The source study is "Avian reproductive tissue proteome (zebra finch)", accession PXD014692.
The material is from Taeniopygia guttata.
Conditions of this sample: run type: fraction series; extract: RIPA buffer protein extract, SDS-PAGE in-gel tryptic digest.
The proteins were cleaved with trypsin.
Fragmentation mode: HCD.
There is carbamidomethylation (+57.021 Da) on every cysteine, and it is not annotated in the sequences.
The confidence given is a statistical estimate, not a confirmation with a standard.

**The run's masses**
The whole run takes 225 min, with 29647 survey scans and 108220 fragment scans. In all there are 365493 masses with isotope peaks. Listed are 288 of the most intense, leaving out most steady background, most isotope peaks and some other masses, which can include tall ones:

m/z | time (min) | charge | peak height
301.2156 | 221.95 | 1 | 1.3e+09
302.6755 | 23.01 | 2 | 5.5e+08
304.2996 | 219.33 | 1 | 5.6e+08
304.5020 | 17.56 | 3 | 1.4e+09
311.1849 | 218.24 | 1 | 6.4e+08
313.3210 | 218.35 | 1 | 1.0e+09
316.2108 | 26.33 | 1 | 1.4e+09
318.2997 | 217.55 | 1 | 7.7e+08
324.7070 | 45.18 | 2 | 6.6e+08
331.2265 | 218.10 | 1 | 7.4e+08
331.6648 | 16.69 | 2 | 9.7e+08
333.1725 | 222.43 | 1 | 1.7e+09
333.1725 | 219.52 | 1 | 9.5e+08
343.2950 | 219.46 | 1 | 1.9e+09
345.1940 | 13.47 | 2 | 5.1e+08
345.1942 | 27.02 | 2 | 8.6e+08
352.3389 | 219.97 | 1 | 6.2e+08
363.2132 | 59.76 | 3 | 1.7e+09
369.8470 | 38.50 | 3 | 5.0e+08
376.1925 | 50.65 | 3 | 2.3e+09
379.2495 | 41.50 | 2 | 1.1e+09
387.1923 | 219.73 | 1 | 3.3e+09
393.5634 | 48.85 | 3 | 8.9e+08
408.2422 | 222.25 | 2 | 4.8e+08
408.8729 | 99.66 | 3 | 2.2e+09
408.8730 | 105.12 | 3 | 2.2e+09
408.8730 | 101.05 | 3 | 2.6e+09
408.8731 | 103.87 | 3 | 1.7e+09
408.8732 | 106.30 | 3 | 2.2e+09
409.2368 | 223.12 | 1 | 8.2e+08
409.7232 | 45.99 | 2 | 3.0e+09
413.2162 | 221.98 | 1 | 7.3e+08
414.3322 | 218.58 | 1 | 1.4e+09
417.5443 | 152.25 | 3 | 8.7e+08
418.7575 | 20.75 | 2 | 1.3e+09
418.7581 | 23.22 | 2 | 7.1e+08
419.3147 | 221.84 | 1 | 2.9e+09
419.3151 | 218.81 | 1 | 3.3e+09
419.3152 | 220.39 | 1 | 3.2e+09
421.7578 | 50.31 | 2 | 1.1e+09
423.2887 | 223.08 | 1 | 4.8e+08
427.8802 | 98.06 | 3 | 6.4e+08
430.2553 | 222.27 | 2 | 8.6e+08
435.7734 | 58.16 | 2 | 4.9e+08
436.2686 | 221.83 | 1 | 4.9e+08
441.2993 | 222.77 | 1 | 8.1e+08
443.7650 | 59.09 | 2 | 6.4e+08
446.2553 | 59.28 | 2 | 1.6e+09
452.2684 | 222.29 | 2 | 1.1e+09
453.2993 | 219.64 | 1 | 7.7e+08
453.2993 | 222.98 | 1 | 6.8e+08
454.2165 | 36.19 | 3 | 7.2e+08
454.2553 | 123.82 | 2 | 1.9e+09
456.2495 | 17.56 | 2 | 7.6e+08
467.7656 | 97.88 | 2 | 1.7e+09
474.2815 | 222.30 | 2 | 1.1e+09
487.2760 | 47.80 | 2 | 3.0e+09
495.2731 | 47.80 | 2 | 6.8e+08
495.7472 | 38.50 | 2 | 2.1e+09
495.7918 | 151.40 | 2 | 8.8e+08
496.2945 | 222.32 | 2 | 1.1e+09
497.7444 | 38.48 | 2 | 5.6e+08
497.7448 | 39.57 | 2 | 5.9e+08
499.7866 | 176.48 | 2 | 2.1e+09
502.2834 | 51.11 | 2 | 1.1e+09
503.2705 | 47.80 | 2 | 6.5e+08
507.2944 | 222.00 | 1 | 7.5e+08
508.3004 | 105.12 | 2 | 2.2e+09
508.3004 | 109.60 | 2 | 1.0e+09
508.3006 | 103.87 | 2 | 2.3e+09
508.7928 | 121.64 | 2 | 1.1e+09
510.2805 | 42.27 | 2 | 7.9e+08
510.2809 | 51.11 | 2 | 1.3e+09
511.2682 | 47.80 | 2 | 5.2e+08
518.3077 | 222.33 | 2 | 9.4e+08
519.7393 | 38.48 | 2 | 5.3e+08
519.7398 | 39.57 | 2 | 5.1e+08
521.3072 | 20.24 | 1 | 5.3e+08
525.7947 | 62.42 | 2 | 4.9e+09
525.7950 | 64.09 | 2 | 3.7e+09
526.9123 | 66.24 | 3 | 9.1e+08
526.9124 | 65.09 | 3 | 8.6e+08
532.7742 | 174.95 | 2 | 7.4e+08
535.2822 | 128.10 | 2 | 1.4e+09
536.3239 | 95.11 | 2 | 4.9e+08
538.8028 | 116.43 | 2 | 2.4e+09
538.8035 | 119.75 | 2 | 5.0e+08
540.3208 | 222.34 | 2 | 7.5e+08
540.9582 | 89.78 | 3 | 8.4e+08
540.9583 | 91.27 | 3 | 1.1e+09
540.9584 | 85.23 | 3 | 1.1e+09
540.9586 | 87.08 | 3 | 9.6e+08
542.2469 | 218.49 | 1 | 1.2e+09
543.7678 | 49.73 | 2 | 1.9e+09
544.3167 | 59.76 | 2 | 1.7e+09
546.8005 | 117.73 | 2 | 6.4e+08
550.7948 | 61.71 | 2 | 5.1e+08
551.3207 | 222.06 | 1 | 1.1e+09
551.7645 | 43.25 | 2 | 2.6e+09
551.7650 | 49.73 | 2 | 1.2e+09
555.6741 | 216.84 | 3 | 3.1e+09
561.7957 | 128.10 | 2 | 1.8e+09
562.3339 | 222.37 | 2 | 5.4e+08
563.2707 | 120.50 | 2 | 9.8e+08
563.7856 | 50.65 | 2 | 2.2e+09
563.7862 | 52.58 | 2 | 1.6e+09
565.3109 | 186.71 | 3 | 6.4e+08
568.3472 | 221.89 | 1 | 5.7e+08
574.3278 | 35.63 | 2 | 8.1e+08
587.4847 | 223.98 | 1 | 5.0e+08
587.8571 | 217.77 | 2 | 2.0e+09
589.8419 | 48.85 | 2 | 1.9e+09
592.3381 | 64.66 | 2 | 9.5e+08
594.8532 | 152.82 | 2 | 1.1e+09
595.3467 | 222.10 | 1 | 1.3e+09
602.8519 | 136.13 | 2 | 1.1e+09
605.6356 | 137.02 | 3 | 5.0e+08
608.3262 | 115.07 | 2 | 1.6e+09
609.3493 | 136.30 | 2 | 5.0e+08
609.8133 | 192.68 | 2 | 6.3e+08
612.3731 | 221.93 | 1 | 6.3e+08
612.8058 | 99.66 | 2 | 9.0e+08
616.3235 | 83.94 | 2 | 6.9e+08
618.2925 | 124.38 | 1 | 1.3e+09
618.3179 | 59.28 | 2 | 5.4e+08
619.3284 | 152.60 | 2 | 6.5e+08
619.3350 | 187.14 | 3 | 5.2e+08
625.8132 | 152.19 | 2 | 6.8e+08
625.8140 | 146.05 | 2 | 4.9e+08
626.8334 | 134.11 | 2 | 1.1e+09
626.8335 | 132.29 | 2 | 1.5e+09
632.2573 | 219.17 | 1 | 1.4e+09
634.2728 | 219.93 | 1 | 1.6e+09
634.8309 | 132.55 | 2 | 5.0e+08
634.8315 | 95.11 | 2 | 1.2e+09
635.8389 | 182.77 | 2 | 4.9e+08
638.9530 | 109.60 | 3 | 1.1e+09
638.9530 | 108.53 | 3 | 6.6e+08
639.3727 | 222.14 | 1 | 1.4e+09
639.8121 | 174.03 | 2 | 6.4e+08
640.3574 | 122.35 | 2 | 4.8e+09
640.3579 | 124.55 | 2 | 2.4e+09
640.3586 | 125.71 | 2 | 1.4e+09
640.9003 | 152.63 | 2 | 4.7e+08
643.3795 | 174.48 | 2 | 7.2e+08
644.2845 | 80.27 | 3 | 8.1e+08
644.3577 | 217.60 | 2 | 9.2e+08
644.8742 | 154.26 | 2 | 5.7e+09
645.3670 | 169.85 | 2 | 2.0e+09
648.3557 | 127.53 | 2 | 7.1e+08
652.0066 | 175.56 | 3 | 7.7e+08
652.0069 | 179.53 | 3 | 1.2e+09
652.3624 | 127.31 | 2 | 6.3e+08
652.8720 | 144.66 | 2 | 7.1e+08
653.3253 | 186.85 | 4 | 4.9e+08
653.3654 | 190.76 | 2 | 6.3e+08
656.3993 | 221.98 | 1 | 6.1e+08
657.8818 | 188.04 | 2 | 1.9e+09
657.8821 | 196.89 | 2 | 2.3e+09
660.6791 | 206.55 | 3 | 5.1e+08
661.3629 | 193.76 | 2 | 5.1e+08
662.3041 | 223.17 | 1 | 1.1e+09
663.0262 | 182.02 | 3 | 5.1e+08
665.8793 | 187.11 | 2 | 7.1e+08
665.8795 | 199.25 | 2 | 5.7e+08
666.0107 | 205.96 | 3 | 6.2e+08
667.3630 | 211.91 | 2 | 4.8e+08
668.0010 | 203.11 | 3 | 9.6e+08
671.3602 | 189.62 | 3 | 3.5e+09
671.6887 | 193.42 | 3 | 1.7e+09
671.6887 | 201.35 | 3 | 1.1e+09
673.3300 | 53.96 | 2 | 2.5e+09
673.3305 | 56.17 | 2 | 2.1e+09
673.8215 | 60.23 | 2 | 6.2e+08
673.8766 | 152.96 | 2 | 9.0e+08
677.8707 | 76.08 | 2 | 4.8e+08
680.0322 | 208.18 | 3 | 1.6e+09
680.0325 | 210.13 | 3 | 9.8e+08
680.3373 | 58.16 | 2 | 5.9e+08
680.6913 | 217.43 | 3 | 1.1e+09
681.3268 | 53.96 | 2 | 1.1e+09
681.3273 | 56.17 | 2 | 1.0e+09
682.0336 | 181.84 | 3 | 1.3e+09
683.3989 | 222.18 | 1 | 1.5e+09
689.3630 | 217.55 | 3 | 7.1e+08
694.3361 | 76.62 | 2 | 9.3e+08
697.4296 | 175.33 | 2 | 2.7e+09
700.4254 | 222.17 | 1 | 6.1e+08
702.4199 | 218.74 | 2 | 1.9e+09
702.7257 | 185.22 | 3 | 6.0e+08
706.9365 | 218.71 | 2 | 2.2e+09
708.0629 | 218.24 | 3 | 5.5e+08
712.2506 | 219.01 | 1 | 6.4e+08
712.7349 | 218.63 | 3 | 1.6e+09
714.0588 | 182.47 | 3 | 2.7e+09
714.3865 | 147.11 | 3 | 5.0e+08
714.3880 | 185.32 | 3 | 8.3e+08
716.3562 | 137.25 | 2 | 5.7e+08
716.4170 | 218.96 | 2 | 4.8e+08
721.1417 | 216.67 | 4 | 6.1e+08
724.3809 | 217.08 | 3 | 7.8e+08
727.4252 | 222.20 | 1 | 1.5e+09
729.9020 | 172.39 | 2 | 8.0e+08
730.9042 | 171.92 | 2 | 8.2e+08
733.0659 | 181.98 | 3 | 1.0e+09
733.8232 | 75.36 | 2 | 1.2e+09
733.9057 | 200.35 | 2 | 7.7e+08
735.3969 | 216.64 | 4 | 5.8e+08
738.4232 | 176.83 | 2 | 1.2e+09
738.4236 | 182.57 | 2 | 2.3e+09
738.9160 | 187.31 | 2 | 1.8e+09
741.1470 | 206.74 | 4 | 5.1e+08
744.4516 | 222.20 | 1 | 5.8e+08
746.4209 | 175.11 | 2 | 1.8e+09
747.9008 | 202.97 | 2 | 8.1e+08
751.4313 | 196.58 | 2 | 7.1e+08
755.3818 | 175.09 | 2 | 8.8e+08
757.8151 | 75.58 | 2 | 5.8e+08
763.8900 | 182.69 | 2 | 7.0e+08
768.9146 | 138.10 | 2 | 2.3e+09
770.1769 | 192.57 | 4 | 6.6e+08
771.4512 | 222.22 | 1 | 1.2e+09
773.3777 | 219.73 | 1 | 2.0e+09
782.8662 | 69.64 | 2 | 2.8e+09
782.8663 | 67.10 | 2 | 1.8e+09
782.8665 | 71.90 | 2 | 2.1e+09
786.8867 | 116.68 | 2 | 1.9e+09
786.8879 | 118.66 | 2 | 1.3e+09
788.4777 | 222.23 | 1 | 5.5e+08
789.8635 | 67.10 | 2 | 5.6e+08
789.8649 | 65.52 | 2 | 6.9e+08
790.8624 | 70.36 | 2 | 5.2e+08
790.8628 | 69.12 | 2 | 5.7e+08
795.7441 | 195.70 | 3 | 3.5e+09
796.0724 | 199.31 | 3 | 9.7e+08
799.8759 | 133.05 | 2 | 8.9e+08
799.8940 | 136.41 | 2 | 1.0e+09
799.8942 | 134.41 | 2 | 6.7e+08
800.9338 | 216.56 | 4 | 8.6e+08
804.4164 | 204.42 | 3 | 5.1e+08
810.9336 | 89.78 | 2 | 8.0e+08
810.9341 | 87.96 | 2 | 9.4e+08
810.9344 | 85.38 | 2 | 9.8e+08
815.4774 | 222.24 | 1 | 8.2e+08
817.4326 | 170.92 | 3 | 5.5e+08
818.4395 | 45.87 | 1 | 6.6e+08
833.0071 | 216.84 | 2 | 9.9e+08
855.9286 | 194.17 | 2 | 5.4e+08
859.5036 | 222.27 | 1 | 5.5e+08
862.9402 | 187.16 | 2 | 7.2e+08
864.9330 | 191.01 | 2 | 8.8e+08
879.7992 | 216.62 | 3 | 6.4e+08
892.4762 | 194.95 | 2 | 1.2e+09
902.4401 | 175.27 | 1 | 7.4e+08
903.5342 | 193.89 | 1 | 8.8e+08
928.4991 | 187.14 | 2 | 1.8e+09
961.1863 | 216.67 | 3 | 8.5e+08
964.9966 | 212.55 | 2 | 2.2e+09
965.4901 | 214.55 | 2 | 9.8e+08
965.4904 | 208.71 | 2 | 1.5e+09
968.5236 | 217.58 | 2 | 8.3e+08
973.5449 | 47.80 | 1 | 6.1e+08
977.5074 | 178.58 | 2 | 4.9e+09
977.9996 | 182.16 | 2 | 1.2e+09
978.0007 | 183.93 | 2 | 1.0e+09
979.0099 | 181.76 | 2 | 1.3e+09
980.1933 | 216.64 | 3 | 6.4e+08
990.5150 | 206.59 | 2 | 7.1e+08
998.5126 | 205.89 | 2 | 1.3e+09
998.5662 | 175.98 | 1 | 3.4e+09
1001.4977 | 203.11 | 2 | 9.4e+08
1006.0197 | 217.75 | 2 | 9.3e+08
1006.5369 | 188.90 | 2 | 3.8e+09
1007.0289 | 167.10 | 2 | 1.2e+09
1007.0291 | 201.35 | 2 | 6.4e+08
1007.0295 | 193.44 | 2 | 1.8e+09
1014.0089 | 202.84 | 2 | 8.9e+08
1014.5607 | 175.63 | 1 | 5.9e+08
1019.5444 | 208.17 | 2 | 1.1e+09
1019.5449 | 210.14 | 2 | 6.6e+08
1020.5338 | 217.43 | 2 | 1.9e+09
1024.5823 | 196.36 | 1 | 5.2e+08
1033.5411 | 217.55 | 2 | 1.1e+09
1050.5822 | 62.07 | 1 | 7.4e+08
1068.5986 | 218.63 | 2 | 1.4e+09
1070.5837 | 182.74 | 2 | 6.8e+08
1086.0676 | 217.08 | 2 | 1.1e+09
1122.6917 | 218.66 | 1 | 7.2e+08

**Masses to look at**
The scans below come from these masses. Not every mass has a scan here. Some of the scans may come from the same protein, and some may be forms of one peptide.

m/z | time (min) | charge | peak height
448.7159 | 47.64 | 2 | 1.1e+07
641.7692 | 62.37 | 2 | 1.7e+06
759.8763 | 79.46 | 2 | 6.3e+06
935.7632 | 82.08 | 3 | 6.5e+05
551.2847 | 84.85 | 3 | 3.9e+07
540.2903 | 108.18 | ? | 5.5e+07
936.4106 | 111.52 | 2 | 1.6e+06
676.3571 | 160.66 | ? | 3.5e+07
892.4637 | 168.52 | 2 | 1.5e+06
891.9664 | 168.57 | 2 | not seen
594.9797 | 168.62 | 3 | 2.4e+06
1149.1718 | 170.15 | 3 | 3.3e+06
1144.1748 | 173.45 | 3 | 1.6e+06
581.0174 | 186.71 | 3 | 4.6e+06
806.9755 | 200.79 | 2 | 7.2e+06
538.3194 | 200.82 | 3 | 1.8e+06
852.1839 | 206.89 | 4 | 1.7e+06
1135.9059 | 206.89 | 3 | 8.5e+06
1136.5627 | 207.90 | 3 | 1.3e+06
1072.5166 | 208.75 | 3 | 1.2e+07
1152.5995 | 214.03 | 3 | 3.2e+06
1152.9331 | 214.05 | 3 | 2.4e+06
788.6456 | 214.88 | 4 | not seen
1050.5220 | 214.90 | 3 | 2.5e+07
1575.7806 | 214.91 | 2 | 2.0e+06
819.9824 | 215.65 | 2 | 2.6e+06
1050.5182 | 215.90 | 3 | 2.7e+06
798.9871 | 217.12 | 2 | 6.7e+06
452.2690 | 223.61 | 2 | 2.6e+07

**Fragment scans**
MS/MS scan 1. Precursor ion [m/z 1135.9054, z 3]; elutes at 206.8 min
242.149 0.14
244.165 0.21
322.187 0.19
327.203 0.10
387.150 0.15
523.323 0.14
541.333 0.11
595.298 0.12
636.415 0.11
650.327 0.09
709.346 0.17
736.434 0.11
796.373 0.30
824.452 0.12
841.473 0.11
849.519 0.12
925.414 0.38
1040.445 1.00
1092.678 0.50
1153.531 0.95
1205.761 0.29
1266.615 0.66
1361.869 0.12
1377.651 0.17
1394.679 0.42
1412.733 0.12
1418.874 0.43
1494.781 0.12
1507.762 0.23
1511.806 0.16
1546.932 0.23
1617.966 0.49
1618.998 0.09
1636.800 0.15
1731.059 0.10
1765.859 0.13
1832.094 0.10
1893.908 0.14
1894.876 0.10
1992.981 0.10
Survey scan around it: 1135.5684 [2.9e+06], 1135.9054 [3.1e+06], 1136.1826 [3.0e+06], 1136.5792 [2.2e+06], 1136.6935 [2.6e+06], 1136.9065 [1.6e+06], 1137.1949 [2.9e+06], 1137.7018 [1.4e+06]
Ranking:
1. QKLETQLTENNIVQEELQLLDESNCIFR isolated at M+1 - 0.98
From: Prefoldin subunit 6 (PFDN6, A0A674H8F9)
Peak labels: 242.149 (int(QL)), 322.187 (y2), 327.203 (int(NIV)), 387.150 (int(QEE)), 595.298 (y4), 650.327 (b11²⁺), 709.346 (y5), 796.373 (y6), 824.452 (b7-NH3), 841.473 (b7), 925.414 (y7), 1040.445 (y8), 1153.531 (y9), 1266.615 (y10), 1377.651 (y11-NH3), 1394.679 (y11), 1412.733 (b12), 1494.781 (b13-NH3), 1507.762 (y12), 1511.806 (b13), 1636.800 (y13), 1765.859 (y14), 1893.908 (y15), 1992.981 (y16)

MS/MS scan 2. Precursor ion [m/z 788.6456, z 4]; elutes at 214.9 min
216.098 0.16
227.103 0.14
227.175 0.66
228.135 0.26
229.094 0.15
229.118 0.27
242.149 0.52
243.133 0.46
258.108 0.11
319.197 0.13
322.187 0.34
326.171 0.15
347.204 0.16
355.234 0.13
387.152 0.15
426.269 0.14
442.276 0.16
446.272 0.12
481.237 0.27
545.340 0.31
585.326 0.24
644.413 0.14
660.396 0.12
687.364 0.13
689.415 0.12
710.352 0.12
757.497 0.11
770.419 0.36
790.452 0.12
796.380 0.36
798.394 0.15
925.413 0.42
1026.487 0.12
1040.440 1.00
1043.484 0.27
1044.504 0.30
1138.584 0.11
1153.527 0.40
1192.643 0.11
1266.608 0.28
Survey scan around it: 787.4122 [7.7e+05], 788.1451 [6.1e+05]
Ranking:
1. LETQLTENNIVQEELQLLDESNCIFR isolated at M+3 - 0.85
2. none of these - 0.15
From: Prefoldin subunit 6 (PFDN6, A0A674H8F9)
Peak labels: 227.175 (int(LL)), 228.135 (int(NI)), 229.094 (int(NN)), 229.118 (int(LD)), 242.149 (int(QL)), 243.133 (b2), 258.108 (int(QE)), 322.187 (y2), 326.171 (b3-H2O), 355.234 (int(LQL)), 387.152 (int(QEE)), 585.326 (b5), 796.380 (y6), 798.394 (b7-NH3), 925.413 (y7), 1026.487 (b9-NH3), 1040.440 (y8), 1043.484 (b9), 1138.584 (b10-H2O), 1153.527 (y9), 1266.608 (y10)

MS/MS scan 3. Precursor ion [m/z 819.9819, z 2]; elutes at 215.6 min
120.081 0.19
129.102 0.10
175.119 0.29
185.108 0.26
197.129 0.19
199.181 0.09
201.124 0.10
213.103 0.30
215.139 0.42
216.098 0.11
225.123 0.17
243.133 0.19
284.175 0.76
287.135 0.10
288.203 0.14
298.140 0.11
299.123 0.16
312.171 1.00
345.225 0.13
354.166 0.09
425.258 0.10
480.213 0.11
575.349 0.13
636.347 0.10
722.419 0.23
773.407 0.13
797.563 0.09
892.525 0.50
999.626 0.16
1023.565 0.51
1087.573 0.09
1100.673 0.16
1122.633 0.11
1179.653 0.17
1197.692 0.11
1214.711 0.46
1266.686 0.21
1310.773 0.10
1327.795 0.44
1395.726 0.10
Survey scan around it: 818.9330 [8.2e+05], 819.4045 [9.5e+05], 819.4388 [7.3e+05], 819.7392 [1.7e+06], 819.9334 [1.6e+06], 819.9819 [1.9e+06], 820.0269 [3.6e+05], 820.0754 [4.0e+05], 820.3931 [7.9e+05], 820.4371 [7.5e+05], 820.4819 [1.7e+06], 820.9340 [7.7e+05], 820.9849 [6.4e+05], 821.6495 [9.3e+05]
Ranking:
1. (+26)-VWINTSDIILIGLR - 0.75
2. none of these - 0.25
From: Eukaryotic translation initiation factor 4C (EIF1AX, H0ZAY5), if the peptide is right
Peak labels: 175.119 (y1), 216.098 (int(NT)), 284.175 (a2), 288.203 (y2), 312.171 (b2), 345.225 (y3), 425.258 (b3), 797.563 (y7), 999.626 (y9), 1100.673 (y10), 1197.692 (y11-NH3), 1214.711 (y11), 1310.773 (y12-NH3), 1327.795 (y12)

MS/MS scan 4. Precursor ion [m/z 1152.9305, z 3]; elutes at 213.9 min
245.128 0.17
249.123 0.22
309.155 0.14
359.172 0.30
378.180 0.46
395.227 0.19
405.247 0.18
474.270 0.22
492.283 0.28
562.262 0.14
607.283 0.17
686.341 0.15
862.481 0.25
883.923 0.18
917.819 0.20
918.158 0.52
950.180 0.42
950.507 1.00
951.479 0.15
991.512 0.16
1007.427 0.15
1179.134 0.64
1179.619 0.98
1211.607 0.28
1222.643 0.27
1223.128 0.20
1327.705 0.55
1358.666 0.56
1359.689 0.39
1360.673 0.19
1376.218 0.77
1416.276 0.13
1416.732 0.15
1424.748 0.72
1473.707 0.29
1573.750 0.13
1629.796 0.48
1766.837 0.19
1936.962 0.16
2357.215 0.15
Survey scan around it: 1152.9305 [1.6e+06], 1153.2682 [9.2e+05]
Ranking:
1. FTFPNPPPLSPPILGLHGVDFGYEGQELLFR isolated at M+2 - 0.85
2. none of these - 0.15
From: ATP-binding cassette sub-family F member 1 (A0A674GCD3)
Peak labels: 245.128 (int(FP)), 249.123 (b2), 309.155 (int(PNP)), 359.172 (int(FPN)), 378.180 (b3-H2O), 395.227 (int(PPLS)), 405.247 (int(PPPL)), 492.283 (int(PPPLS)), 607.283 (b5), 686.341 (b6-H2O), 862.481 (y7), 883.923 (y15²⁺), 991.512 (y8), 1179.134 (y21²⁺), 1211.607 (y10), 1222.643 (y22²⁺), 1327.705 (y24²⁺), 1358.666 (y11), 1376.218 (y25²⁺), 1424.748 (y26²⁺), 1473.707 (y12), 1629.796 (y14), 1766.837 (y15), 1936.962 (y17), 2357.215 (y21)

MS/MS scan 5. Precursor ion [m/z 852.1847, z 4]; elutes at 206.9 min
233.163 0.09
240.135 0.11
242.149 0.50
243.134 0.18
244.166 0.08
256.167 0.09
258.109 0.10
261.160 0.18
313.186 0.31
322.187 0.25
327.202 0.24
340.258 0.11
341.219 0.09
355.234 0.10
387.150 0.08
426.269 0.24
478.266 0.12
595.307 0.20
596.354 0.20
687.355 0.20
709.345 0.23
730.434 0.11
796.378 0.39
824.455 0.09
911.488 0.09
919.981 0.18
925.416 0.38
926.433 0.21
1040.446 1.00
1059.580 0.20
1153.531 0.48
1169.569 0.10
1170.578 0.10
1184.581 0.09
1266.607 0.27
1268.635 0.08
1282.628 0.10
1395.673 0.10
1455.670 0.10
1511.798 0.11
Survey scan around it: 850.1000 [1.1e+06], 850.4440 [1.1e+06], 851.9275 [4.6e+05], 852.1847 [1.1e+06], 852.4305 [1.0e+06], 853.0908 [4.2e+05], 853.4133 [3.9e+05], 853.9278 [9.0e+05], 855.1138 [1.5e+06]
Ranking:
1. QKLETQLTENNIVQEELQLLDESNCIFR isolated at M+1 - 0.65
2. QKLETQLTEN(deam)NIVQEELQLLDESNCIFR - 0.10
3. none of these - 0.25
The extra dalton could be deamidation or an isotope peak.
From: Prefoldin subunit 6 (PFDN6, A0A674H8F9), if the peptide is right
Peak labels, assuming the first: 233.163 (int(IF-CO)), 240.135 (b2-NH3), 242.149 (int(QL)), 243.134 (int(LE)), 258.109 (int(QE)), 261.160 (int(IF)), 322.187 (y2), 327.202 (int(NIV)), 341.219 (int(IVQ)), 355.234 (int(LQL)), 387.150 (int(QEE)), 595.307 (y4), 709.345 (y5), 796.378 (y6), 824.455 (b7-NH3), 925.416 (y7), 1040.446 (y8), 1153.531 (y9), 1266.607 (y10), 1282.628 (y21²⁺), 1511.798 (b13)

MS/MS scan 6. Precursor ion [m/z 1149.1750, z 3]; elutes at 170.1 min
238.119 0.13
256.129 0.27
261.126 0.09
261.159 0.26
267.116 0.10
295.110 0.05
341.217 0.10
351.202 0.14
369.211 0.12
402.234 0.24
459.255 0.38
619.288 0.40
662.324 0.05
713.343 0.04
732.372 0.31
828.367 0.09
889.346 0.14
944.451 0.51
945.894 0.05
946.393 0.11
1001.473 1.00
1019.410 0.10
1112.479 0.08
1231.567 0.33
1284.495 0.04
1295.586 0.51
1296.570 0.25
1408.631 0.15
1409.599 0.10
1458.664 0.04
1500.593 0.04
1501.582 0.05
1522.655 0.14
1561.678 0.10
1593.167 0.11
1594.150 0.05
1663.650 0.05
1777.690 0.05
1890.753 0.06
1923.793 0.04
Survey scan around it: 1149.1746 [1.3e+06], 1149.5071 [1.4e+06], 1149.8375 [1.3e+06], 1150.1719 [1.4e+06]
Ranking:
1. LFPASLSQEDM(ox)HGDSEYNIM(ox)FGPDICGPGTK - 0.90
From: Calreticulin (CALR, H0ZXI9)
Peak labels: 238.119 (int(PAS-H2O)), 256.129 (int(PAS)), 261.126 (int(IM(ox))), 261.159 (b2), 267.116 (int(M(ox)F-CO)), 295.110 (int(M(ox)F)), 369.211 (int(PASL)), 402.234 (y4), 459.255 (y5), 619.288 (y6), 732.372 (y7), 944.451 (y9), 1001.473 (y10), 1295.586 (y12), 1522.655 (b27²⁺), 1593.167 (y29²⁺), 1923.793 (b17)

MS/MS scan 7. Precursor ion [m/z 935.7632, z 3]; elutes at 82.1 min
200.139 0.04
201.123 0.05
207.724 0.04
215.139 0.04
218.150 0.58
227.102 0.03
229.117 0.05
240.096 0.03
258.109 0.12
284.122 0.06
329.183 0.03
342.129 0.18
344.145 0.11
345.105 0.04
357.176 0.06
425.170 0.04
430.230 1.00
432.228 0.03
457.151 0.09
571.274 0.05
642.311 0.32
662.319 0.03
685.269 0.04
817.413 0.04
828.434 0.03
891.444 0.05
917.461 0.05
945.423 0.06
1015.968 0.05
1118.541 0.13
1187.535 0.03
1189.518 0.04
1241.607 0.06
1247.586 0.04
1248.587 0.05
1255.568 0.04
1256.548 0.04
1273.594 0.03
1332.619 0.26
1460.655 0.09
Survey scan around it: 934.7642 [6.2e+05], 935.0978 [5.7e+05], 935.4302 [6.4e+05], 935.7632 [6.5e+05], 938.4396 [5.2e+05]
Ranking:
1. IDDPEDTKPEDWDKPEHIPDPDAK isolated at M+3 - 0.90
From: Calreticulin (CALR, H0ZXI9)
Peak labels: 200.139 (y2-H2O), 201.123 (a2), 218.150 (y2), 227.102 (int(PE)), 229.117 (b2), 284.122 (int(PDA)), 342.129 (int(DPE)), 344.145 (b3), 425.170 (int(PDPD)), 430.230 (y4), 571.274 (int(PEDTK)), 642.311 (y6), 685.269 (b6), 1118.541 (y10)

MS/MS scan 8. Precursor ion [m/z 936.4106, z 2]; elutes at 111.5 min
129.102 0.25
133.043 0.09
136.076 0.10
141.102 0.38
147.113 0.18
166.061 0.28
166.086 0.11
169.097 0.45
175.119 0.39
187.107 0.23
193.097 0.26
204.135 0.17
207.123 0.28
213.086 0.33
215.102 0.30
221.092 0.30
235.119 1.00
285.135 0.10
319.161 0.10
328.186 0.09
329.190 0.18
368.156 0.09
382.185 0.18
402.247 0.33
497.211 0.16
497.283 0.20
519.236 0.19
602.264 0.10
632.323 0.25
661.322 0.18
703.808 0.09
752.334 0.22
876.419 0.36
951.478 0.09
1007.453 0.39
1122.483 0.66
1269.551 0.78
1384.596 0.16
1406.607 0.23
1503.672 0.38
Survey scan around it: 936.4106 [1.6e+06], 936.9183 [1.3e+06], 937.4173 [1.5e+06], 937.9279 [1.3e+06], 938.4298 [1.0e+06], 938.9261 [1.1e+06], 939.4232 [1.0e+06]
Ranking:
1. DVLCSCADGYVLAEDGK - 0.99
From: coagulation factor Xa (A0A674HAB1)
Peak labels: 129.102 (y1-H2O), 133.043 (C(cam) immonium), 136.076 (Y immonium), 147.113 (y1), 187.107 (a2), 204.135 (y2), 215.102 (b2), 319.161 (y3), 328.186 (b3), 519.236 (y5), 632.323 (y6), 951.478 (y9), 1384.596 (y13), 1406.607 (b13-H2O)

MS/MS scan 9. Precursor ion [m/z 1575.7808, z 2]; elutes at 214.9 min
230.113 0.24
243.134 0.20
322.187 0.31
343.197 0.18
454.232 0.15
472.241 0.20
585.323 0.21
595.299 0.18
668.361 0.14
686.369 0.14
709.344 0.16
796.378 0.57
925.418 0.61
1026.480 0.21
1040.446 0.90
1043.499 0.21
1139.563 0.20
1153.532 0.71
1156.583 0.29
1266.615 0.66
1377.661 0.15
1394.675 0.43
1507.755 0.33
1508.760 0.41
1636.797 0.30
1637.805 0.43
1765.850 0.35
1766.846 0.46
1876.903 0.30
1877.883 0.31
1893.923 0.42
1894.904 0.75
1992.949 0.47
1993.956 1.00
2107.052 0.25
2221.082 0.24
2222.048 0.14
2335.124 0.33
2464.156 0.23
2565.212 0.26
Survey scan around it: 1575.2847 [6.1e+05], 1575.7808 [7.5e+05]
Ranking:
1. LETQLTENNIVQ(deam)EELQLLDESNCIFR isolated at M+1 - 0.90
From: Prefoldin subunit 6 (PFDN6, A0A674H8F9)
Peak labels: 230.113 (int(TQ)), 243.134 (b2), 322.187 (y2), 343.197 (int(TQL)), 454.232 (b4-H2O), 472.241 (b4), 585.323 (b5), 595.299 (y4), 668.361 (b6-H2O), 686.369 (b6), 709.344 (y5), 796.378 (y6), 925.418 (y7), 1026.480 (b9-NH3), 1040.446 (y8), 1043.499 (b9), 1139.563 (b10-NH3), 1153.532 (y9), 1156.583 (b10), 1266.615 (y10), 1394.675 (y11), 1507.755 (y12), 1508.760 (y12 iso1), 1636.797 (y13), 1637.805 (y13 iso1), 1765.850 (y14), 1766.846 (y14 iso1), 1993.956 (y16), 2107.052 (y17), 2221.082 (y18), 2335.124 (y19), 2464.156 (y20), 2565.212 (y21)

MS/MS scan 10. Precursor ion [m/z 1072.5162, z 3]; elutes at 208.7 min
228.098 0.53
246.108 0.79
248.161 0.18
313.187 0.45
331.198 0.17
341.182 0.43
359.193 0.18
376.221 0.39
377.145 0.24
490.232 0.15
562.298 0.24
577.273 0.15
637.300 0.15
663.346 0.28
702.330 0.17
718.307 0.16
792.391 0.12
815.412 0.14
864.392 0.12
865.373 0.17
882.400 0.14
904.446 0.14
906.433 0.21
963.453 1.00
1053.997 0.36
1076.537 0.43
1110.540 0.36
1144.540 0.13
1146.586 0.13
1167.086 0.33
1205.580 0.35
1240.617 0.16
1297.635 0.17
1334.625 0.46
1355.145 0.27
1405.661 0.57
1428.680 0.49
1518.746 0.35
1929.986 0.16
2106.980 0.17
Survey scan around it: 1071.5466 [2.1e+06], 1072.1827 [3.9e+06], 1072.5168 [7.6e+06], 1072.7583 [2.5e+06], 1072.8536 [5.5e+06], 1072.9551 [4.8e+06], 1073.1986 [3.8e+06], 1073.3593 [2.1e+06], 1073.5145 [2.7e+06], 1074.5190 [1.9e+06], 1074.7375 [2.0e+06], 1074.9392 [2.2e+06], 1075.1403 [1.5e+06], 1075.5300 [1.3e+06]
Ranking:
1. SGTIFDNFLITDDEKLAEEIGNETWGATK isolated at M+1 - 0.99
From: Calreticulin (CALR, H0ZXI9)
Peak labels: 228.098 (b3-H2O), 246.108 (b3), 248.161 (y2), 331.198 (a4), 341.182 (b4-H2O), 359.193 (b4), 376.221 (y4), 377.145 (int(FDN)), 490.232 (int(IFDN)), 562.298 (y5), 663.346 (y6), 718.307 (b7-NH3), 792.391 (y7), 815.412 (y15-NH3²⁺), 864.392 (b8-H2O), 865.373 (b8-NH3), 882.400 (b8), 906.433 (y8), 963.453 (y9), 1053.997 (y19²⁺), 1076.537 (y10), 1110.540 (y20²⁺), 1167.086 (y21²⁺), 1205.580 (y11), 1240.617 (y22²⁺), 1297.635 (y23²⁺), 1334.625 (y12), 1355.145 (y24²⁺), 1405.661 (y13), 1428.680 (y25²⁺), 1518.746 (y14), 2106.980 (y19)

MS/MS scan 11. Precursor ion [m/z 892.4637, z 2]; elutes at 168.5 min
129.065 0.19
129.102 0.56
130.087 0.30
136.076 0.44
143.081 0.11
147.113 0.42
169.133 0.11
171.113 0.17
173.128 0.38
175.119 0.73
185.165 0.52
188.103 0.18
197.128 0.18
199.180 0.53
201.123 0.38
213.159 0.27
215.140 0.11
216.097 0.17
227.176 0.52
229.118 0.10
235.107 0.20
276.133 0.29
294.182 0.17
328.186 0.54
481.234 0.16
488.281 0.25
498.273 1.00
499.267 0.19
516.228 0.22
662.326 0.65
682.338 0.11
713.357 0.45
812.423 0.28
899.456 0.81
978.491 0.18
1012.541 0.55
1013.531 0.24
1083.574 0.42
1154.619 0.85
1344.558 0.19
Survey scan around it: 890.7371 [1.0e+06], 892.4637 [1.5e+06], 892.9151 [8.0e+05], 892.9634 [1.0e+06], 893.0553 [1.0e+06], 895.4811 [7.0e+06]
Ranking:
1. SIEDAIAALSVSQPPER isolated at M+1 - 0.99
From: Coiled-coil domain containing 124 (A0A674H7N0)
Peak labels: 143.081 (int(AA)), 173.128 (a2), 175.119 (y1), 188.103 (int(SQ-CO)), 201.123 (b2), 216.097 (int(SQ)), 481.234 (y4-NH3), 498.273 (y4), 516.228 (b5), 682.338 (b7-H2O), 713.357 (y6), 812.423 (y7), 899.456 (y8), 1012.541 (y9), 1083.574 (y10), 1154.619 (y11)

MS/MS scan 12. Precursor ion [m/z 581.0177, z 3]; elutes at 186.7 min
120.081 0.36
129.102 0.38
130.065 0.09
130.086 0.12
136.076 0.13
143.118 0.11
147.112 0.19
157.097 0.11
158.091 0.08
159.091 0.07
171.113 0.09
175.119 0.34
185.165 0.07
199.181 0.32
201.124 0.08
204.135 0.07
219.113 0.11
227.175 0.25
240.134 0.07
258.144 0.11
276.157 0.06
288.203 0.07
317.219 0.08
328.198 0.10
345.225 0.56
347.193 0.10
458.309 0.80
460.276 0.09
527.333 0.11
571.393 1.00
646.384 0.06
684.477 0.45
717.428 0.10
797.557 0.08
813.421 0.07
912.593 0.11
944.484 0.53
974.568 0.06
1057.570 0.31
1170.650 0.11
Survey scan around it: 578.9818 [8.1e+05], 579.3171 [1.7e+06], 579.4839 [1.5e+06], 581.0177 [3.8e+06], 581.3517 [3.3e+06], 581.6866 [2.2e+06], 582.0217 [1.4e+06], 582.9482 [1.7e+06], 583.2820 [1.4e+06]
Ranking:
1. KVWINTSDIILIGLR - 0.99
From: Eukaryotic translation initiation factor 4C (EIF1AX, H0ZAY5)
Peak labels: 143.118 (int(IG-CO)), 158.091 (y1-NH3), 159.091 (W immonium), 171.113 (int(IG)), 175.119 (y1), 199.181 (int(II-CO)), 227.175 (int(II)), 288.203 (y2), 328.198 (y3-NH3), 345.225 (y3), 458.309 (y4), 527.333 (b4), 571.393 (y5), 684.477 (y6), 797.557 (y7), 912.593 (y8), 944.484 (b8), 1057.570 (b9), 1170.650 (b10)

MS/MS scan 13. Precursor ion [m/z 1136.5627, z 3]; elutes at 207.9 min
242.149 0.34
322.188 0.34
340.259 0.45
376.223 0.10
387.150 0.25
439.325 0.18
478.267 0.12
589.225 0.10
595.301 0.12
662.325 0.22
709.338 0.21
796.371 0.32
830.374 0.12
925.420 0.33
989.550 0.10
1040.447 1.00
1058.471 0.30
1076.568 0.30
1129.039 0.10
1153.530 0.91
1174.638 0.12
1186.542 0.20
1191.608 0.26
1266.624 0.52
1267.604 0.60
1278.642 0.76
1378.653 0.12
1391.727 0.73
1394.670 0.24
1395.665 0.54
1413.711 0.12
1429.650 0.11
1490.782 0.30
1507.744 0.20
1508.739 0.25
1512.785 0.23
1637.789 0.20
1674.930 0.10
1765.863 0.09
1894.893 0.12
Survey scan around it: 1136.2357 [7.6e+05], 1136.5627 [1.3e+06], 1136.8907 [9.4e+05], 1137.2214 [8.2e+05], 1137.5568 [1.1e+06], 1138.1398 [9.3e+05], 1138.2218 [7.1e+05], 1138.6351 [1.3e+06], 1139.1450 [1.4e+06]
Ranking:
1. QKLETQLTEN(deam)NIVQEELQLLDESNCIFR isolated at M+2 - 0.35
2. QKLETQLTENN(deam)IVQEELQLLDESNCIFR isolated at M+2 - 0.35
3. QKLETQ(deam)LTENNIVQEELQLLDESNCIFR isolated at M+2 - 0.10
4. QKLETQLTENNIVQEELQ(deam)LLDESNCIFR isolated at M+2 - 0.05
5. none of these - 0.15
From: Prefoldin subunit 6 (PFDN6, A0A674H8F9)
Peak labels, assuming the first: 242.149 (int(QL)), 322.188 (y2), 387.150 (int(QEE)), 595.301 (y4), 709.338 (y5), 796.371 (y6), 925.420 (y7), 1040.447 (y8), 1153.530 (y9), 1266.624 (y10), 1394.670 (y11), 1395.665 (y11 iso1), 1413.711 (b12), 1507.744 (y12), 1508.739 (y12 iso1), 1512.785 (b13), 1765.863 (y14)

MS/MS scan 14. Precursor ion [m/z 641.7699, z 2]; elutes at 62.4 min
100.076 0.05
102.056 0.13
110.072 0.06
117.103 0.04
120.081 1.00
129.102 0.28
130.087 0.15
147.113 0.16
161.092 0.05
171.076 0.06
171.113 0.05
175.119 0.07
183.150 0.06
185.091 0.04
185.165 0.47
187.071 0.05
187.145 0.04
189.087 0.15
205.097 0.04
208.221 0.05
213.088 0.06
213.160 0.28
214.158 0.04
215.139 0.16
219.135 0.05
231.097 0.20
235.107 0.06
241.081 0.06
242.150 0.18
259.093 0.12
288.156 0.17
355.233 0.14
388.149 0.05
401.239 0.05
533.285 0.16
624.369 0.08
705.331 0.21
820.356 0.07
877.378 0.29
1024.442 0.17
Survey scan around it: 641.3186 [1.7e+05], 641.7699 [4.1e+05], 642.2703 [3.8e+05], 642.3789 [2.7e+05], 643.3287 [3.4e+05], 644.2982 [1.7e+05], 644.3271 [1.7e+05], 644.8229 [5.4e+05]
Ranking:
1. EEFGDGDAWTR - 0.99
From: Calreticulin (CALR, H0ZXI9)
Peak labels: 102.056 (a1), 120.081 (F immonium), 175.119 (y1), 187.071 (int(DA)), 205.097 (int(FG)), 231.097 (a2), 241.081 (b2-H2O), 259.093 (b2), 388.149 (b3-H2O), 533.285 (y4), 705.331 (y6), 820.356 (y7), 877.378 (y8), 1024.442 (y9)

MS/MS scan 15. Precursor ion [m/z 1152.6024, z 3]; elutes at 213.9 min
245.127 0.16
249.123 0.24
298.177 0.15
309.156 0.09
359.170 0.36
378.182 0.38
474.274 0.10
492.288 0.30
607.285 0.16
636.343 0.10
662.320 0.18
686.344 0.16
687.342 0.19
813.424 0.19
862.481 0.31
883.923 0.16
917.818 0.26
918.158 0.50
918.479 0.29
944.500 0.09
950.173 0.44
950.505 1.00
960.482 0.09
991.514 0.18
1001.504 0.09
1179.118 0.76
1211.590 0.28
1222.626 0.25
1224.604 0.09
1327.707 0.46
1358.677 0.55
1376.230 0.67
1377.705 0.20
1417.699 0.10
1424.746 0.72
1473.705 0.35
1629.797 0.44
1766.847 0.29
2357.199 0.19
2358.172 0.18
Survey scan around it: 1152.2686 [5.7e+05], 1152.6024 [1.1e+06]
Ranking:
1. FTFPNPPPLSPPILGLHGVDFGYEGQELLFR isolated at M+1 - 0.90
From: ATP-binding cassette sub-family F member 1 (A0A674GCD3)
Peak labels: 245.127 (int(FP)), 249.123 (b2), 298.177 (int(PLS)), 309.156 (int(PNP)), 359.170 (int(FPN)), 378.182 (b3-H2O), 607.285 (b5), 862.481 (y7), 883.923 (y15²⁺), 960.482 (y17-NH3²⁺), 991.514 (y8), 1179.118 (y21²⁺), 1211.590 (y10), 1222.626 (y22²⁺), 1327.707 (y24²⁺), 1358.677 (y11), 1376.230 (y25²⁺), 1424.746 (y26²⁺), 1473.705 (y12), 1629.797 (y14), 1766.847 (y15), 2357.199 (y21)

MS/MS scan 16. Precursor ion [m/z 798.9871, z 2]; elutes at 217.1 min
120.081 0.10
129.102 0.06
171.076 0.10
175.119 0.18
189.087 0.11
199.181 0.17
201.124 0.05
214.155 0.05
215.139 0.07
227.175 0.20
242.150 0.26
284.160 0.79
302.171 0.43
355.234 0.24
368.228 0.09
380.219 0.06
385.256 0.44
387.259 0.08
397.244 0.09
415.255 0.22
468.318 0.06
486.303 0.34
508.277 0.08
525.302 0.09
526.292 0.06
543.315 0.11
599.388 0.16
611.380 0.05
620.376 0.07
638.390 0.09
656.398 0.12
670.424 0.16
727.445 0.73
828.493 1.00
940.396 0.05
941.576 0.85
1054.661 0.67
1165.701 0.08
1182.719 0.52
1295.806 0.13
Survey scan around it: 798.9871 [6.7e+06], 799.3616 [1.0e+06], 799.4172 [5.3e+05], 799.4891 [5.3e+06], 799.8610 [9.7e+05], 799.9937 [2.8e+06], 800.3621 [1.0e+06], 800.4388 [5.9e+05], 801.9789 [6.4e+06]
Ranking:
1. STLLQLLTGALTPLR - 0.99
From: ATP-binding cassette sub-family F member 1 (A0A674GCD3)
Peak labels: 171.076 (b2-H2O), 175.119 (y1), 189.087 (b2), 199.181 (int(LL-CO)), 214.155 (int(LQ-CO)), 215.139 (int(TL)), 227.175 (int(LL)), 242.150 (int(LQ)), 284.160 (b3-H2O), 302.171 (b3), 355.234 (int(LLQ)), 368.228 (y3-NH3), 385.256 (y3), 387.259 (a4), 397.244 (b4-H2O), 415.255 (b4), 468.318 (int(LLQL)), 486.303 (y4), 525.302 (b5-H2O), 526.292 (b5-NH3), 543.315 (b5), 599.388 (y5), 638.390 (b6-H2O), 656.398 (b6), 670.424 (y6), 727.445 (y7), 828.493 (y8), 941.576 (y9), 1054.661 (y10), 1165.701 (y11-NH3), 1182.719 (y11), 1295.806 (y12)

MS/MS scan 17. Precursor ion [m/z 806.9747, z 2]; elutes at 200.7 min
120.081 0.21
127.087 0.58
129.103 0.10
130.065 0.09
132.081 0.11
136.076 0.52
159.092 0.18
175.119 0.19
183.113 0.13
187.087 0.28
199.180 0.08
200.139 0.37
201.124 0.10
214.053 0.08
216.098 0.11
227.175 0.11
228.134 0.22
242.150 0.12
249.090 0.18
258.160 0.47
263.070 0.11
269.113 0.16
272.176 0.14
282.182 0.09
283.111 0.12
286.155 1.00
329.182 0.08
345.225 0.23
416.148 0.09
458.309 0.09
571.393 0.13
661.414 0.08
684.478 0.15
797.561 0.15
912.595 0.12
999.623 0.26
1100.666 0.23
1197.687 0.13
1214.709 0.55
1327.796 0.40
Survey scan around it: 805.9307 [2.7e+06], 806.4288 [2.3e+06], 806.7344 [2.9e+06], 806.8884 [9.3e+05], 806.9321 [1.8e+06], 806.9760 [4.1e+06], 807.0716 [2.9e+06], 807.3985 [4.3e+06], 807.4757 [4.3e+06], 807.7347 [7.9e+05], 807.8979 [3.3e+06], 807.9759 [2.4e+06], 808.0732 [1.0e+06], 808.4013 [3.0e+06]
Against scan 12, this peptide measures about 128.10 Da lighter. The peaks in common include scan 12's y1, y3, y4, y5, y6, y7 and y8.
Ranking:
1. VWINTSDIILIGLR - 0.99
From: Eukaryotic translation initiation factor 4C (EIF1AX, H0ZAY5)
Peak labels: 159.092 (W immonium), 175.119 (y1), 199.180 (int(II-CO)), 200.139 (int(IN-CO)), 216.098 (int(NT)), 227.175 (int(II)), 228.134 (int(IN)), 258.160 (a2), 286.155 (b2), 329.182 (int(INT)), 345.225 (y3), 458.309 (y4), 571.393 (y5), 684.478 (y6), 797.561 (y7), 912.595 (y8), 999.623 (y9), 1100.666 (y10), 1197.687 (y11-NH3), 1214.709 (y11), 1327.796 (y12)

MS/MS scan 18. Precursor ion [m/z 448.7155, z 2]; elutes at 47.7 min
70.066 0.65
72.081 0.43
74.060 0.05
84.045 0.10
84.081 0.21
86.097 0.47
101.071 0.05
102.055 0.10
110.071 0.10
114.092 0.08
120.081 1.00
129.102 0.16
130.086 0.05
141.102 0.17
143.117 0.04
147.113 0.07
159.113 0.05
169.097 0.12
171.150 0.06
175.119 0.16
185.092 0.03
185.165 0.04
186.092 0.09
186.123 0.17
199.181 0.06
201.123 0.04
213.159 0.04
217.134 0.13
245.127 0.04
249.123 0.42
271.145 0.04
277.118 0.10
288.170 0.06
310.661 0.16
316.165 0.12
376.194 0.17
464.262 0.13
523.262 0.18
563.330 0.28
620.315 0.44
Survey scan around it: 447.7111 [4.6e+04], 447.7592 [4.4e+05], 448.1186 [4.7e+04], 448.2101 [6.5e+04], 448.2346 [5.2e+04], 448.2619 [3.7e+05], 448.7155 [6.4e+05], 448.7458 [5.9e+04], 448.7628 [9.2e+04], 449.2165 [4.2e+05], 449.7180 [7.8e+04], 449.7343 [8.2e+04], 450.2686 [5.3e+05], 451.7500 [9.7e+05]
Ranking:
1. FEPFSNR - 0.95
From: Calreticulin (CALR, H0ZXI9)
Peak labels: 70.066 (P immonium), 84.045 (E-H2O immonium), 102.055 (E immonium), 120.081 (F immonium), 175.119 (y1), 217.134 (int(PF-CO)), 245.127 (int(PF)), 249.123 (a2), 277.118 (b2), 310.661 (y5²⁺), 376.194 (y3), 523.262 (y4), 620.315 (y5)

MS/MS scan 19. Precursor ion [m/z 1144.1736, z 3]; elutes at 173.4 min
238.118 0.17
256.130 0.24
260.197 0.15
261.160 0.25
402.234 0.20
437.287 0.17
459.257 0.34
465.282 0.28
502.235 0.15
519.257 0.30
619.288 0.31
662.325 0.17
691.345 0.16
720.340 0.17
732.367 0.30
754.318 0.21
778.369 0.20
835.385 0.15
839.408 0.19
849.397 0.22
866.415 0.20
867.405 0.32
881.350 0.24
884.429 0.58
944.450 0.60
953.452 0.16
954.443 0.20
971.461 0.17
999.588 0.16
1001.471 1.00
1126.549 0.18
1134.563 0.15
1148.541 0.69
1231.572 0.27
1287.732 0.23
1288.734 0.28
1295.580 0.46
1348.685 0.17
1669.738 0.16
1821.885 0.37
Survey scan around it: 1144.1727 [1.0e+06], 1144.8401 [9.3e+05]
Ranking:
1. LFPASLSQEDMHGDSEYNIM(ox)FGPDICGPGTK isolated at M+1 - 0.80
2. LFPASLSQEDMHGDSEYN(deam)IM(ox)FGPDICGPGTK - 0.05
3. none of these - 0.15
The extra dalton could be deamidation or an isotope peak.
From: Calreticulin (CALR, H0ZXI9)
Peak labels, assuming the first: 238.118 (int(PAS-H2O)), 256.130 (int(PAS)), 261.160 (b2), 402.234 (y4), 459.257 (y5), 619.288 (y6), 732.367 (y7), 944.450 (y9), 1001.471 (y10), 1148.541 (y11), 1231.572 (y12-CH4SO), 1295.580 (y12)

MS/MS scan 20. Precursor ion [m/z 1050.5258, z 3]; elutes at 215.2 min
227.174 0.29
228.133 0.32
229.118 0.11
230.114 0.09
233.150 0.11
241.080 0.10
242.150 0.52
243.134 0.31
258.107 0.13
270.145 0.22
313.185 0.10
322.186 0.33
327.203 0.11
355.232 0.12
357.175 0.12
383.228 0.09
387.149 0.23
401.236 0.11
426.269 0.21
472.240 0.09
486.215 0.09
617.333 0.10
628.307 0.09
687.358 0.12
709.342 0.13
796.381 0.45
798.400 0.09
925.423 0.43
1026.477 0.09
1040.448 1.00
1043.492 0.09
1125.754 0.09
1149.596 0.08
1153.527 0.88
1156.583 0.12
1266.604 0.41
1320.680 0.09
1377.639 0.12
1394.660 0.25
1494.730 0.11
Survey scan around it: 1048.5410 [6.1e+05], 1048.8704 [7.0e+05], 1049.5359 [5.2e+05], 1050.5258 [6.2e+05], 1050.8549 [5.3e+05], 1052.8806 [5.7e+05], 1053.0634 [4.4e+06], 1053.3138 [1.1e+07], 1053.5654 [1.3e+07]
Ranking:
1. LETQLTENNIVQEELQLLDESNCIFR isolated at M+1 - 0.90
From: Prefoldin subunit 6 (PFDN6, A0A674H8F9)
Peak labels: 227.174 (int(LL)), 228.133 (int(NI)), 229.118 (int(LD)), 230.114 (int(TQ)), 242.150 (int(QL)), 243.134 (b2), 258.107 (int(QE)), 322.186 (y2), 327.203 (int(NIV)), 355.232 (int(LQL)), 357.175 (int(VQE)), 387.149 (int(QEE)), 472.240 (b4), 486.215 (int(VQEE)), 709.342 (y5), 796.381 (y6), 798.400 (b7-NH3), 925.423 (y7), 1026.477 (b9-NH3), 1040.448 (y8), 1043.492 (b9), 1153.527 (y9), 1156.583 (b10), 1266.604 (y10), 1377.639 (y11-NH3), 1394.660 (y11), 1494.730 (b13-H2O)

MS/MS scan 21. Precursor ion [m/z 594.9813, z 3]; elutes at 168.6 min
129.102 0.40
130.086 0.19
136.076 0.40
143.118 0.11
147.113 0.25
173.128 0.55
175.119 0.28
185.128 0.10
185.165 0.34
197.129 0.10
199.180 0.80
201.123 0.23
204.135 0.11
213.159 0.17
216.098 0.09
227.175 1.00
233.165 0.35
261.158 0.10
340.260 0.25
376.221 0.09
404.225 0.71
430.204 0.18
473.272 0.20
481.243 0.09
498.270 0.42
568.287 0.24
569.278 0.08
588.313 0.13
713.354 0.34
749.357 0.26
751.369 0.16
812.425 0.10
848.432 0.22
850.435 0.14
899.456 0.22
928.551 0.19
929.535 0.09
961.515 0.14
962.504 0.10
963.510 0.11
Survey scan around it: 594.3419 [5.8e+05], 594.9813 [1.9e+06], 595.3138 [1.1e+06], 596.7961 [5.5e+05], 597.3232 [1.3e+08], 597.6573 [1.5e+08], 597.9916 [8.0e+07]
Ranking:
1. SIEDAIAALSVSQPPER - 0.90
From: Coiled-coil domain containing 124 (A0A674H7N0)
Peak labels: 173.128 (a2), 175.119 (y1), 201.123 (b2), 481.243 (y4-NH3), 498.270 (y4), 713.354 (y6), 812.425 (y7), 899.456 (y8)

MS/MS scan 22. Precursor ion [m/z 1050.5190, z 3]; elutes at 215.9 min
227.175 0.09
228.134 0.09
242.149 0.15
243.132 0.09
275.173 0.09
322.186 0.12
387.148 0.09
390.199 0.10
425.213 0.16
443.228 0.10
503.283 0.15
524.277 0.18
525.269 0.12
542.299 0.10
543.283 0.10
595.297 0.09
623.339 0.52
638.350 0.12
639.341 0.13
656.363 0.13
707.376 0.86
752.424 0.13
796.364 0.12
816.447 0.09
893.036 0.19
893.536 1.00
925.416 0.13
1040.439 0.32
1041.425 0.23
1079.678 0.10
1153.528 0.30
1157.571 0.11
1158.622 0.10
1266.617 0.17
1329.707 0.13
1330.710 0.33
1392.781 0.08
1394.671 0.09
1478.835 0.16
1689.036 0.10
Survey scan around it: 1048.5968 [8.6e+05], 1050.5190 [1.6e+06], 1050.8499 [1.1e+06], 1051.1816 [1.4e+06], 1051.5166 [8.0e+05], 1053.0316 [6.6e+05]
Ranking:
1. LETQLTEN(deam)NIVQEELQLLDESNCIFR - 0.40
2. LETQLTENN(deam)IVQEELQLLDESNCIFR - 0.30
3. LETQLTENNIVQEELQLLDESNCIFR isolated at M+1 - 0.10
4. LETQ(deam)LTENNIVQEELQLLDESNCIFR - 0.10
The extra dalton could be deamidation or an isotope peak.
From: Prefoldin subunit 6 (PFDN6, A0A674H8F9)
Peak labels, assuming the first: 243.132 (b2), 322.186 (y2), 387.148 (int(QEE)), 595.297 (y4), 796.364 (y6), 925.416 (y7), 1040.439 (y8), 1153.528 (y9), 1157.571 (b10), 1266.617 (y10), 1394.671 (y11)

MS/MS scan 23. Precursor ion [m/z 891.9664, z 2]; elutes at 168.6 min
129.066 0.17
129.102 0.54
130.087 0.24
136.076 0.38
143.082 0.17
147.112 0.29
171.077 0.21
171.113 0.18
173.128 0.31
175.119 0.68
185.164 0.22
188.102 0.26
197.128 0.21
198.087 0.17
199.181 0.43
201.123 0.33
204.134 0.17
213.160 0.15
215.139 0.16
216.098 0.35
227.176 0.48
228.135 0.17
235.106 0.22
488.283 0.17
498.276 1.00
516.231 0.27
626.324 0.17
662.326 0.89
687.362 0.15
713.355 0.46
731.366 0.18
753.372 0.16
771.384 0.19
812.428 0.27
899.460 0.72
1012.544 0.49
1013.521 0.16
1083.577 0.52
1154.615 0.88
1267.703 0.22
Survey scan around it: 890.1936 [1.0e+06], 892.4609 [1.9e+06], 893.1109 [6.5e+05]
The same neutral mass as scan 21, in a different charge state and at about the same time. The peaks in common include that scan's b2, y1, y6, y7 and y8.
Ranking:
1. SIEDAIAALSVSQPPER - 0.99
From: Coiled-coil domain containing 124 (A0A674H7N0)
Peak labels: 143.082 (int(AA)), 173.128 (a2), 175.119 (y1), 188.102 (int(SQ-CO)), 198.087 (int(SQ-H2O)), 201.123 (b2), 216.098 (int(SQ)), 516.231 (b5), 626.324 (y5), 713.355 (y6), 753.372 (b8-H2O), 771.384 (b8), 812.428 (y7), 899.460 (y8), 1012.544 (y9), 1083.577 (y10), 1154.615 (y11), 1267.703 (y12)

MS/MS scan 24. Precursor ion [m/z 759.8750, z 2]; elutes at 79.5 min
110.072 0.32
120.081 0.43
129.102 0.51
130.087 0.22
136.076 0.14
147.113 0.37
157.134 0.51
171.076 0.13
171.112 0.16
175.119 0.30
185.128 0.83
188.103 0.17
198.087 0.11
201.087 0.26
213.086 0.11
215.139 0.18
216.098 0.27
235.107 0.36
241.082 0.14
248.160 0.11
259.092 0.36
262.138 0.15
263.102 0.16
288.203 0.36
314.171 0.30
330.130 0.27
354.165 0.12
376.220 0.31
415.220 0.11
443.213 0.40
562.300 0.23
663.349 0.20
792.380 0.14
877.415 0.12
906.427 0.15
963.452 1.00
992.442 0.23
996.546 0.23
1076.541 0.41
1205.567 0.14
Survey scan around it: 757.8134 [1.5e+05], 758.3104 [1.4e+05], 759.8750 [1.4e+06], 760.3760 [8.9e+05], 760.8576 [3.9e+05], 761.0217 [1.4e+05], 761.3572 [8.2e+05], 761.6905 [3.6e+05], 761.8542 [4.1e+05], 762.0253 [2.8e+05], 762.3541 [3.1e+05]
Ranking:
1. LAEEIGNETWGATK - 0.99
From: Calreticulin (CALR, H0ZXI9)
Peak labels: 129.102 (y1-H2O), 130.087 (y1-NH3), 147.113 (y1), 157.134 (a2), 171.112 (int(IG)), 185.128 (b2), 201.087 (int(AE)), 241.082 (int(EE-H2O)), 248.160 (y2), 259.092 (int(EE)), 314.171 (b3), 330.130 (int(AEE)), 376.220 (y4), 415.220 (a4), 443.213 (b4), 562.300 (y5), 663.349 (y6), 792.380 (y7), 906.427 (y8), 963.452 (y9), 1076.541 (y10), 1205.567 (y11)

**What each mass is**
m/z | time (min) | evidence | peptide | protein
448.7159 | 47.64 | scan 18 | FEPFSNR | CALR
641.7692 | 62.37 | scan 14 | EEFGDGDAWTR | CALR
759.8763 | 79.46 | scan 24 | LAEEIGNETWGATK | CALR
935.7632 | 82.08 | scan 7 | IDDPEDTKPEDWDKPEHIPDPDAK isolated at M+3 | CALR
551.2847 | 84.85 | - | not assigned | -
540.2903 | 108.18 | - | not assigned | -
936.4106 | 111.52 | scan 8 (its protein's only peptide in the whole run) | DVLCSCADGYVLAEDGK | coagulation factor Xa (A0A674HAB1) (rests on one peptide)
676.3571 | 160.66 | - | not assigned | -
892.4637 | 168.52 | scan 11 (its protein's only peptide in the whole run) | SIEDAIAALSVSQPPER isolated at M+1 | Coiled-coil domain containing 124 (A0A674H7N0) (rests on one peptide)
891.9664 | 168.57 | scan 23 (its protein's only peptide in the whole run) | SIEDAIAALSVSQPPER | Coiled-coil domain containing 124 (A0A674H7N0) (rests on one peptide)
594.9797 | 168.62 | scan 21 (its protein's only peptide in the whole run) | SIEDAIAALSVSQPPER | Coiled-coil domain containing 124 (A0A674H7N0) (rests on one peptide)
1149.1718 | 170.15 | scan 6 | LFPASLSQEDM(ox)HGDSEYNIM(ox)FGPDICGPGTK | CALR
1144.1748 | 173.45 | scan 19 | LFPASLSQEDMHGDSEYNIM(ox)FGPDICGPGTK isolated at M+1 (uncertain) | CALR
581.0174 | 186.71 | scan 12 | KVWINTSDIILIGLR | EIF1AX
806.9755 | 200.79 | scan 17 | VWINTSDIILIGLR | EIF1AX
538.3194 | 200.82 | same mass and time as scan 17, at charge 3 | VWINTSDIILIGLR | EIF1AX
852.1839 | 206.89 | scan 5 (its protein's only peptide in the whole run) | QKLETQLTENNIVQEELQLLDESNCIFR isolated at M+1 (uncertain) | PFDN6, if the peptide is right (rests on one peptide)
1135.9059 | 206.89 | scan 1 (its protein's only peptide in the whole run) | QKLETQLTENNIVQEELQLLDESNCIFR isolated at M+1 | PFDN6 (rests on one peptide)
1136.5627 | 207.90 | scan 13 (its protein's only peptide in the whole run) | QKLETQLTEN(deam)NIVQEELQLLDESNCIFR isolated at M+2 (uncertain) | PFDN6 (rests on one peptide)
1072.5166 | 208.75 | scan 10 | SGTIFDNFLITDDEKLAEEIGNETWGATK isolated at M+1 | CALR
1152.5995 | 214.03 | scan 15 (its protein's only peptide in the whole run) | FTFPNPPPLSPPILGLHGVDFGYEGQELLFR isolated at M+1 | ATP-binding cassette sub-family F member 1 (A0A674GCD3) (rests on one peptide)
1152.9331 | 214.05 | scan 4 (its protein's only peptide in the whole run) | FTFPNPPPLSPPILGLHGVDFGYEGQELLFR isolated at M+2 | ATP-binding cassette sub-family F member 1 (A0A674GCD3) (rests on one peptide)
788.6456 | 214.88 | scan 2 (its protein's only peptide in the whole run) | LETQLTENNIVQEELQLLDESNCIFR isolated at M+3 | PFDN6 (rests on one peptide)
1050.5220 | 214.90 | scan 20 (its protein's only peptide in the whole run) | LETQLTENNIVQEELQLLDESNCIFR isolated at M+1 | PFDN6 (rests on one peptide)
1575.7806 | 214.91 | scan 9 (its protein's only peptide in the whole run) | LETQLTENNIVQ(deam)EELQLLDESNCIFR isolated at M+1 | PFDN6 (rests on one peptide)
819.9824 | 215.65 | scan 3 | (+26)-VWINTSDIILIGLR (uncertain) | EIF1AX, if the peptide is right
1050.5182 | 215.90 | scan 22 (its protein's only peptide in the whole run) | LETQLTEN(deam)NIVQEELQLLDESNCIFR (uncertain) | PFDN6 (rests on one peptide)
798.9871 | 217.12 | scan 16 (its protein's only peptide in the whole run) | STLLQLLTGALTPLR | ATP-binding cassette sub-family F member 1 (A0A674GCD3) (rests on one peptide)
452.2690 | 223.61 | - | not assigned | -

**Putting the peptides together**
- Scans 1, 2, 9, 13, 20 and 22: 2 peptides of Prefoldin subunit 6 (PFDN6, A0A674H8F9). These scans cover residues 31-58 of its 119 residues. Scan 5 may belong here too.
- Scans 4, 15 and 16: 2 peptides of ATP-binding cassette sub-family F member 1 (A0A674GCD3). These scans cover residues 373-403 and 426-440 of its 606 residues.
- Scans 6, 7, 10, 14, 18, 19 and 24: 6 peptides of Calreticulin (CALR, H0ZXI9). These scans cover residues 27-37, 83-89, 114-144, 227-250 and 325-353 of its 412 residues.
- Scans 12 and 17: 2 peptides of Eukaryotic translation initiation factor 4C (EIF1AX, H0ZAY5). These scans cover residues 256-270 of its 332 residues. Scan 3 may belong here too.